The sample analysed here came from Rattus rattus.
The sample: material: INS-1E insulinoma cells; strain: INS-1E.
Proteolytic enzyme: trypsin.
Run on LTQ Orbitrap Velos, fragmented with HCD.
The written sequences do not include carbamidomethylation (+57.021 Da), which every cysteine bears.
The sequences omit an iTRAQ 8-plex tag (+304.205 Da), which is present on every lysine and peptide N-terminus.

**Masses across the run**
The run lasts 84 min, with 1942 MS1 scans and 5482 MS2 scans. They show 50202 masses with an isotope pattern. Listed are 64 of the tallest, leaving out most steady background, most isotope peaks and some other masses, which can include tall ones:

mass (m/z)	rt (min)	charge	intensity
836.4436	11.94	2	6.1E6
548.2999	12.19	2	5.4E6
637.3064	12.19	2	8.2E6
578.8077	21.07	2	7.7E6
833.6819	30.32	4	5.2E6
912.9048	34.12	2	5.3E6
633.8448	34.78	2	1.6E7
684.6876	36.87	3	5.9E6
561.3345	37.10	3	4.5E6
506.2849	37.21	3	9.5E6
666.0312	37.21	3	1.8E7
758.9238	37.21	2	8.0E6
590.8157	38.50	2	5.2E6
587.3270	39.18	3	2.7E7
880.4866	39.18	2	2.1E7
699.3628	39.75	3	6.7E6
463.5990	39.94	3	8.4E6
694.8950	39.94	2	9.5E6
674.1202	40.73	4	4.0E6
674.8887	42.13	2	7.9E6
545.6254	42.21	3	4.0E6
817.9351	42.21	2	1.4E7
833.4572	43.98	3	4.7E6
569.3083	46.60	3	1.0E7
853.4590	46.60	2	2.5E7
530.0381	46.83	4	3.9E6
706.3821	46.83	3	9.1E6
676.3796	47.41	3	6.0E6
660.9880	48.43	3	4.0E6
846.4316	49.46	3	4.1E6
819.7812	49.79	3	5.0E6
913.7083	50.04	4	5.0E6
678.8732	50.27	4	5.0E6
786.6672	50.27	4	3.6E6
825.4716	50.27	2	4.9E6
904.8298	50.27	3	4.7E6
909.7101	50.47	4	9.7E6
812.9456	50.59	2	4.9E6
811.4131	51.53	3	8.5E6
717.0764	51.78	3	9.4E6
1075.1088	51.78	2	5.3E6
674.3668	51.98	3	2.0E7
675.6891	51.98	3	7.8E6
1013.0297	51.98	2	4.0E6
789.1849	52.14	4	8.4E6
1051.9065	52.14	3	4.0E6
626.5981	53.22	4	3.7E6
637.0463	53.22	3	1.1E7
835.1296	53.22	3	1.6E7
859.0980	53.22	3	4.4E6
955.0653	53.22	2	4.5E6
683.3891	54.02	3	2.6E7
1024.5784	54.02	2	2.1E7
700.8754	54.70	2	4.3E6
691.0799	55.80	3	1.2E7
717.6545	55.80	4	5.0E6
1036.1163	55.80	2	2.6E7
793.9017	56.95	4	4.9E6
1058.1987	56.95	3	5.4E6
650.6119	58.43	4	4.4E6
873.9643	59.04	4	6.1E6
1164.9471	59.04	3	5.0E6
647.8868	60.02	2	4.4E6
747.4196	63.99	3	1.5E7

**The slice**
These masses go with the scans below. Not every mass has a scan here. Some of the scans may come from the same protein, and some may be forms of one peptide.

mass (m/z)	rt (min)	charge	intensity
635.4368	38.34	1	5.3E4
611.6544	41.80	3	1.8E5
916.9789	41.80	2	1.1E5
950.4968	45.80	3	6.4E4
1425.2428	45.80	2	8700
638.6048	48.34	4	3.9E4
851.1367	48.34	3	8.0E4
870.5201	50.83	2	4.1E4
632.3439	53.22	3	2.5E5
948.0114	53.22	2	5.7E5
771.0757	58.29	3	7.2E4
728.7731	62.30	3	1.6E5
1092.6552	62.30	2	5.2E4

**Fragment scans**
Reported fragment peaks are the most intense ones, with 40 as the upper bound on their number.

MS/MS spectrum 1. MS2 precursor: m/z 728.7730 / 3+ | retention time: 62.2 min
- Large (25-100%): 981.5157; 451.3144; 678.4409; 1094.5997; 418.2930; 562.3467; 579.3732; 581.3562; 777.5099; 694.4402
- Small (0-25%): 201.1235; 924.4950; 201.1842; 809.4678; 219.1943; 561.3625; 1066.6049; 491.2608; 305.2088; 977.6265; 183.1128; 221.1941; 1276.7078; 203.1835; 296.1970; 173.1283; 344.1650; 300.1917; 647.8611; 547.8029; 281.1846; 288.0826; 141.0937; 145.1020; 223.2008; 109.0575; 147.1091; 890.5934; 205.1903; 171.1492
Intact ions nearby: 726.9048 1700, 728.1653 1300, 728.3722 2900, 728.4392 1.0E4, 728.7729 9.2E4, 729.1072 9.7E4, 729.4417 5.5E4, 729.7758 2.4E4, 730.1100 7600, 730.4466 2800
Rank 1: IYIDDGLISLVVQK
Match confidence: very high
Not ruled out: none found
Fragment annotation:
  173.1283 internal-IS-CO
  183.1128 internal-IS-H2O
  201.1235 internal-IS
  288.0826 internal-DDG
  300.1917 internal-SLV
  305.2088 whole tag
  418.2930 b1
  451.3144 y1
  561.3625 y2-H2O
  562.3467 y2-NH3
  579.3732 y2
  581.3562 b2
  678.4409 y3
  694.4402 b3
  777.5099 y4
  809.4678 b4
  890.5934 y5
  924.4950 b5
  977.6265 y6
  981.5157 b6
  1066.6049 a7
  1094.5997 b7
  1276.7078 b9-H2O

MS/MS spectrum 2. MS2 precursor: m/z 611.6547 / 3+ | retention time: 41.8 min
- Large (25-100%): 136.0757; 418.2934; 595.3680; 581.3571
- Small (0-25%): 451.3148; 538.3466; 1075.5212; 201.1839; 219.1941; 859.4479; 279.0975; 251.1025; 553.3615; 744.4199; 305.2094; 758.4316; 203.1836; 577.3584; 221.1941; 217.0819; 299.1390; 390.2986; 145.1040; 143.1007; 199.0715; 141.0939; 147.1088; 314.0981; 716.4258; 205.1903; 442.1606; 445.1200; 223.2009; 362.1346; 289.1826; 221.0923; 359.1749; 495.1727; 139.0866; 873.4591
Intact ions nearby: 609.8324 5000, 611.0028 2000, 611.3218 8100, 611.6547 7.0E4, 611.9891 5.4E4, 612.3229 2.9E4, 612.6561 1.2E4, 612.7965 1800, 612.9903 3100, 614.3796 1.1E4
Rank 1: LYYDTDYGSK
Match confidence: very high
Not ruled out: none found
Fragment annotation:
  136.0757 immonium Y
  199.0715 internal-DT-H2O
  217.0819 internal-DT
  221.0923 internal-YG
  251.1025 internal-YD-CO
  279.0975 internal-YD
  289.1826 y3-H2O(2+)
  305.2094 whole tag
  390.2986 a1
  418.2934 b1
  442.1606 internal-YYD
  451.3148 y1
  495.1727 internal-YDTD
  538.3466 y2
  553.3615 a2
  577.3584 y3-H2O
  581.3571 b2
  595.3680 y3
  716.4258 a3
  744.4199 b3
  758.4316 y4
  859.4479 b4
  873.4591 y5
  1075.5212 b6

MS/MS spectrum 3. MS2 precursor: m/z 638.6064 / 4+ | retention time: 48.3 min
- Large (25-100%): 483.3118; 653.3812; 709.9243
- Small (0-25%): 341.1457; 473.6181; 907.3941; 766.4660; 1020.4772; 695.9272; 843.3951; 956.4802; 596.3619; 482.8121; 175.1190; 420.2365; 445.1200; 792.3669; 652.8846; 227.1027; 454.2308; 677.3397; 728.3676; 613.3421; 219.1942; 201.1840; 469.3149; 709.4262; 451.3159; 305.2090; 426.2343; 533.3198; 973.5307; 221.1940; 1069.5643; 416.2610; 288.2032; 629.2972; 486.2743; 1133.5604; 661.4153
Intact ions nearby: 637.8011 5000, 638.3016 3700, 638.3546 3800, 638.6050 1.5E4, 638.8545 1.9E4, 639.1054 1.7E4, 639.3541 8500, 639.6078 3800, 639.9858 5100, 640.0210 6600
Rank 1: DLKPENILLDDNM(+15.99)QIR
Match confidence: very high
Not ruled out: none found
Fragment annotation:
  175.1190 y1
  227.1027 internal-PE
  288.2032 y2
  305.2090 whole tag
  341.1457 internal-PEN
  416.2610 y3
  420.2365 b1
  454.2308 internal-PENI
  483.3118 b3(2+)
  533.3198 b2
  596.3619 b5(2+)
  613.3421 y5-CH4SO
  653.3812 b6(2+)
  677.3397 y5
  709.9243 b7(2+)
  728.3676 y6-CH4SO
  766.4660 b8(2+)
  792.3669 y6
  843.3951 y7-CH4SO
  907.3941 y7
  956.4802 y8-CH4SO
  1020.4772 y8
  1069.5643 y9-CH4SO
  1133.5604 y9

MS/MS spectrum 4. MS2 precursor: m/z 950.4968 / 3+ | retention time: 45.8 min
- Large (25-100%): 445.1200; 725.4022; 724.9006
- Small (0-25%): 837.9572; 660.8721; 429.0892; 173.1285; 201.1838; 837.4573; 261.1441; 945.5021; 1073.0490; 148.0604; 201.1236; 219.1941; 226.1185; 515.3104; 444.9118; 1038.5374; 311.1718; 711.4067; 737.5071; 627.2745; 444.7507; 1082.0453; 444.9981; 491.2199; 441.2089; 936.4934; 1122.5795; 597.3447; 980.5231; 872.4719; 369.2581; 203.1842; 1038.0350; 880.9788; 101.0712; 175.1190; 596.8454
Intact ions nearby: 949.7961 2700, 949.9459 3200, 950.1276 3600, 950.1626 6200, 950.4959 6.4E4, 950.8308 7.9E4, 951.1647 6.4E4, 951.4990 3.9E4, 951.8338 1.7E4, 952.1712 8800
Rank 1: KYEYQQPQSQADSVQLSLE
Match confidence: very high
Not ruled out: none found
Fragment annotation:
  101.0712 immonium Q
  148.0604 y1
  261.1441 y2
  369.2581 b1(2+)
  441.2089 internal-QPQS
  515.3104 b3(2+)
  596.8454 b4(2+)
  597.3447 b4(2+) iso1
  627.2745 internal-PQSQAD
  660.8721 b5(2+)
  724.9006 b6(2+)
  725.4022 b6(2+) iso1
  737.5071 b1
  837.4573 b8(2+)
  837.9572 b8(2+) iso1
  872.4719 b9-NH3(2+)
  880.9788 b9(2+)
  936.4934 b10-NH3(2+)
  980.5231 b11(2+)
  1038.0350 b12(2+)
  1038.5374 b12(2+) iso1
  1073.0490 b13-NH3(2+)
  1122.5795 b14-NH3(2+)

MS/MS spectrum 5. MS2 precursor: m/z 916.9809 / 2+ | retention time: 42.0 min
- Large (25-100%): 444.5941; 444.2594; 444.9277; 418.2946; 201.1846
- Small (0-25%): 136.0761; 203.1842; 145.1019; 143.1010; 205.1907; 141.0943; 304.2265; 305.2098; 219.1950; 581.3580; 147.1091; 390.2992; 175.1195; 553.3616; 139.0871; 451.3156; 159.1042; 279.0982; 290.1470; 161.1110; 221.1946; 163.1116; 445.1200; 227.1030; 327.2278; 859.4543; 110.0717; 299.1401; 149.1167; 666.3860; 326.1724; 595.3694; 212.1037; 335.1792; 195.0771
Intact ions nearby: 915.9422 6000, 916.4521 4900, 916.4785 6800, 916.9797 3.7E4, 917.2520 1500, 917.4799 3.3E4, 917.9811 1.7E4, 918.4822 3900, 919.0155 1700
Same neutral mass as scan 2, at another charge and at about the same time. Recurring here: that scan's b1, b2, b4, y1 and y3.
Rank 1: LYYDTDYGSK
Match confidence: very high
Not ruled out: none found
Fragment annotation:
  136.0761 immonium Y
  305.2098 whole tag
  390.2992 a1
  418.2946 b1
  451.3156 y1
  553.3616 a2
  581.3580 b2
  595.3694 y3
  859.4543 b4

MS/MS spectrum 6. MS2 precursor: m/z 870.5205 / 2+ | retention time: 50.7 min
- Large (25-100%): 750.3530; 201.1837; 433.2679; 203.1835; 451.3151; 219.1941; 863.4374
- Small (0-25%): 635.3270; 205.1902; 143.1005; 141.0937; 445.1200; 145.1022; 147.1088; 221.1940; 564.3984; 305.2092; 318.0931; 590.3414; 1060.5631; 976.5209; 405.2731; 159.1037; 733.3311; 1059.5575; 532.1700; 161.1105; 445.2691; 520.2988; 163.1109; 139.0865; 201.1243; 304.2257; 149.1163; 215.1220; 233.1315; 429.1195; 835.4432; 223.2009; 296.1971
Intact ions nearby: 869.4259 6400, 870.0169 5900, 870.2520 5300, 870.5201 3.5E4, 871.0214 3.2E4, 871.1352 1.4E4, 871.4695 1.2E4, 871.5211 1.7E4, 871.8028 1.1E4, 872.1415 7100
Rank 1: QSDDILTVLK
Match confidence: very high
Not ruled out: none found
Fragment annotation:
  201.1243 internal-TV
  305.2092 whole tag
  318.0931 internal-SDD
  405.2731 a1
  433.2679 b1
  451.3151 y1
  520.2988 b2
  564.3984 y2
  635.3270 b3
  733.3311 b4-NH3
  750.3530 b4
  835.4432 a5
  863.4374 b5
  976.5209 b6
  1059.5575 b7-H2O
  1060.5631 b7-H2O iso1

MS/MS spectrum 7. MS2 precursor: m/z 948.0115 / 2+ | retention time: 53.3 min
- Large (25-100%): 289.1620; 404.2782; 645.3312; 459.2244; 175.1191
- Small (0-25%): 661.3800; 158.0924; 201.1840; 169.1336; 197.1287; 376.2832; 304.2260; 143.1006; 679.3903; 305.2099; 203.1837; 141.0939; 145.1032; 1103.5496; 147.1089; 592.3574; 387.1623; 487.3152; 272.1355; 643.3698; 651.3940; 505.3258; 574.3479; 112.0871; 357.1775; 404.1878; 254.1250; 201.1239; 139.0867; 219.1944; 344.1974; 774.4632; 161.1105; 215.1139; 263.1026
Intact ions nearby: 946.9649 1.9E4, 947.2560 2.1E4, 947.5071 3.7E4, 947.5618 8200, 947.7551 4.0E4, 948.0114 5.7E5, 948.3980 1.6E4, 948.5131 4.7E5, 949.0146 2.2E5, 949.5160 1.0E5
Rank 1: VTSSIPVFDLQDGGR
Match confidence: very high
Not ruled out: none found
Fragment annotation:
  112.0871 immonium R-NH3
  158.0924 y1-NH3
  169.1336 internal-PV-CO
  175.1191 y1
  197.1287 internal-PV
  201.1239 internal-SI
  215.1139 y2-NH3
  263.1026 internal-FD
  272.1355 y3-NH3
  289.1620 y3
  305.2099 whole tag
  344.1974 internal-PVF
  357.1775 internal-DLQ
  376.2832 a1
  387.1623 y4-NH3
  404.1878 y4
  404.2782 b1
  459.2244 internal-PVFD
  487.3152 b2-H2O
  505.3258 b2
  574.3479 b3-H2O
  592.3574 b3
  645.3312 y6
  651.3940 a4
  661.3800 b4-H2O
  679.3903 b4
  774.4632 b5-H2O
  1103.5496 y10

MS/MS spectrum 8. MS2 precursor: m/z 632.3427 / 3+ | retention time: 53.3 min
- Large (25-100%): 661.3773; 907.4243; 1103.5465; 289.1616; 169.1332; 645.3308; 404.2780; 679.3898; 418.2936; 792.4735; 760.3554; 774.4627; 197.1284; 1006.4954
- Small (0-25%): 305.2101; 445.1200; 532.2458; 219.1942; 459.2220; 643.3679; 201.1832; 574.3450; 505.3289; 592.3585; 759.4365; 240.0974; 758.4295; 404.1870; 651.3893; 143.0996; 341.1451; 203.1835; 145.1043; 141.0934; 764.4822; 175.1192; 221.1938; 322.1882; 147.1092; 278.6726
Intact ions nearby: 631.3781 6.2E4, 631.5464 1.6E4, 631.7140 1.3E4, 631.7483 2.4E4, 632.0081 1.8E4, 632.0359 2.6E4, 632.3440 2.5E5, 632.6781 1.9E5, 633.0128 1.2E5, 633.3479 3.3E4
Same neutral mass as scan 7, at another charge and at about the same time. Shared peaks include scan 7's b2, b3, b4, y1, y3, y4, y6 and y10.
Rank 1: VTSSIPVFDLQDGGR
Match confidence: very high
Not ruled out: none found
Fragment annotation:
  169.1332 internal-PV-CO
  175.1192 y1
  197.1284 internal-PV
  289.1616 y3
  305.2101 whole tag
  404.1870 y4
  404.2780 b1
  459.2220 internal-PVFD
  505.3289 b2
  532.2458 y5
  574.3450 b3-H2O
  592.3585 b3
  645.3308 y6
  651.3893 a4
  661.3773 b4-H2O
  679.3898 b4
  760.3554 y7
  764.4822 a5
  774.4627 b5-H2O
  792.4735 b5
  907.4243 y8
  1006.4954 y9
  1103.5465 y10

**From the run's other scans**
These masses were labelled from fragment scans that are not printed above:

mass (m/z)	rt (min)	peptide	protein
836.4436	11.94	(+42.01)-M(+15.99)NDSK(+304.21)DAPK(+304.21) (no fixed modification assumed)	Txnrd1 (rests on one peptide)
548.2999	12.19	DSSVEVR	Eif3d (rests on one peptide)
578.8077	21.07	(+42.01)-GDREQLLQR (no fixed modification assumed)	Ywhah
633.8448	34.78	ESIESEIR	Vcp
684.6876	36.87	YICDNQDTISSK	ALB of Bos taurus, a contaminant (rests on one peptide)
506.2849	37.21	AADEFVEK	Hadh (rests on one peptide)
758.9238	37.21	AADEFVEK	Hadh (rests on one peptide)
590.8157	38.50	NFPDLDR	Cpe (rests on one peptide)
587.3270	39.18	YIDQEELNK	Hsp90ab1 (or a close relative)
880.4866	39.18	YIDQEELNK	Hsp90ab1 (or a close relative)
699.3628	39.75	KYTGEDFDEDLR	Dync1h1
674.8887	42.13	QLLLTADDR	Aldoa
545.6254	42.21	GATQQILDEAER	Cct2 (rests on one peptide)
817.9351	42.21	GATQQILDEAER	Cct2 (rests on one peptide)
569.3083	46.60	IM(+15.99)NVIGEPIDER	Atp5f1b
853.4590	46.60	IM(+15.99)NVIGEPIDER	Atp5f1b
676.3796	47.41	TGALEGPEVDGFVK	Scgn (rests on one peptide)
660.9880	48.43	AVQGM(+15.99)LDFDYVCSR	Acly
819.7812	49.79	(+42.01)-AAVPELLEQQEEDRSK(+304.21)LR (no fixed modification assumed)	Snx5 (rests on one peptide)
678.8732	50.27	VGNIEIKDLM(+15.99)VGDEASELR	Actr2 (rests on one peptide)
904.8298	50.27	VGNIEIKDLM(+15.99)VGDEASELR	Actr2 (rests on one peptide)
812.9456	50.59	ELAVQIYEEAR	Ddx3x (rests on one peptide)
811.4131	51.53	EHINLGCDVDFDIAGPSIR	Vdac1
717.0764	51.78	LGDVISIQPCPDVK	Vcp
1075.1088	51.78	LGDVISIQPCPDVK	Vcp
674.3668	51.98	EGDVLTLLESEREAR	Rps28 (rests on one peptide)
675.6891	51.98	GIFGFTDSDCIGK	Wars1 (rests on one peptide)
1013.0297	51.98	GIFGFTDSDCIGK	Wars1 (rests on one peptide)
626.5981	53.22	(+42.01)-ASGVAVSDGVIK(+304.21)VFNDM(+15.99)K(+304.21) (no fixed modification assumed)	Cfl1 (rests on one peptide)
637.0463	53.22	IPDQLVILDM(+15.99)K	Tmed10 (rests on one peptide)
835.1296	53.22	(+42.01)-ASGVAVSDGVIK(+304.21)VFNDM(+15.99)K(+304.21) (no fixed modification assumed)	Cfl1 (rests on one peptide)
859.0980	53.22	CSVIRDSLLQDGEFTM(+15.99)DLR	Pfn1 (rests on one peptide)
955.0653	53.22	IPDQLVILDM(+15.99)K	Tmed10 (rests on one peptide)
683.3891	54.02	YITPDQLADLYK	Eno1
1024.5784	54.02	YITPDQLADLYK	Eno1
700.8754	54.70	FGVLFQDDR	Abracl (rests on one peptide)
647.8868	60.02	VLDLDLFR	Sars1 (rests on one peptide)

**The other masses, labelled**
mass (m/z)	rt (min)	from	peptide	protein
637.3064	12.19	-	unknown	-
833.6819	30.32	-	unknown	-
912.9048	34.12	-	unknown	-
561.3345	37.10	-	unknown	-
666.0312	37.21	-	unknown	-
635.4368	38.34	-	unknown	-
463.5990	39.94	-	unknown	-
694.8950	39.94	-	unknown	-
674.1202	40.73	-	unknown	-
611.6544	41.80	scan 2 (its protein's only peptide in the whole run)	LYYDTDYGSK	Utp3 (rests on one peptide)
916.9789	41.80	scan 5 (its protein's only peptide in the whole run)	LYYDTDYGSK	Utp3 (rests on one peptide)
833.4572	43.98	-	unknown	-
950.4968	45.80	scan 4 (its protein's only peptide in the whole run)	KYEYQQPQSQADSVQLSLE	Smim19 (rests on one peptide)
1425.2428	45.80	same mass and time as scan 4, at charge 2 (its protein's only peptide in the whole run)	KYEYQQPQSQADSVQLSLE	Smim19 (rests on one peptide)
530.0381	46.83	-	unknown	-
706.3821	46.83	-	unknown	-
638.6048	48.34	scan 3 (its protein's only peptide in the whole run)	DLKPENILLDDNM(+15.99)QIR	Phkg2 (rests on one peptide)
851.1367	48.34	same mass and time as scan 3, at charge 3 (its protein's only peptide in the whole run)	DLKPENILLDDNM(+15.99)QIR	Phkg2 (rests on one peptide)
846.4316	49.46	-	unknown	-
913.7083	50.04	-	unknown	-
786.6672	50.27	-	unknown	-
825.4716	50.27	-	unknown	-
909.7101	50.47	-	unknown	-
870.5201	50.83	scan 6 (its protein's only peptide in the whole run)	QSDDILTVLK	Iqgap2 (rests on one peptide)
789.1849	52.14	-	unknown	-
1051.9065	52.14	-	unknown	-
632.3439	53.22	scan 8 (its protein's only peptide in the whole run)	VTSSIPVFDLQDGGR	Pogz (rests on one peptide)
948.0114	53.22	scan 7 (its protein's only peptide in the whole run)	VTSSIPVFDLQDGGR	Pogz (rests on one peptide)
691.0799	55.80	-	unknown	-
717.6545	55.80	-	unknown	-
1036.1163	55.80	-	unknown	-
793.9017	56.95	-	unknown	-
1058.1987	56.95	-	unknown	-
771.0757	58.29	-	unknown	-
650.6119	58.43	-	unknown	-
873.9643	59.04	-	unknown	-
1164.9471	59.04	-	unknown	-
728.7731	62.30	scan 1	IYIDDGLISLVVQK	Pklr
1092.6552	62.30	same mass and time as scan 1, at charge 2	IYIDDGLISLVVQK	Pklr
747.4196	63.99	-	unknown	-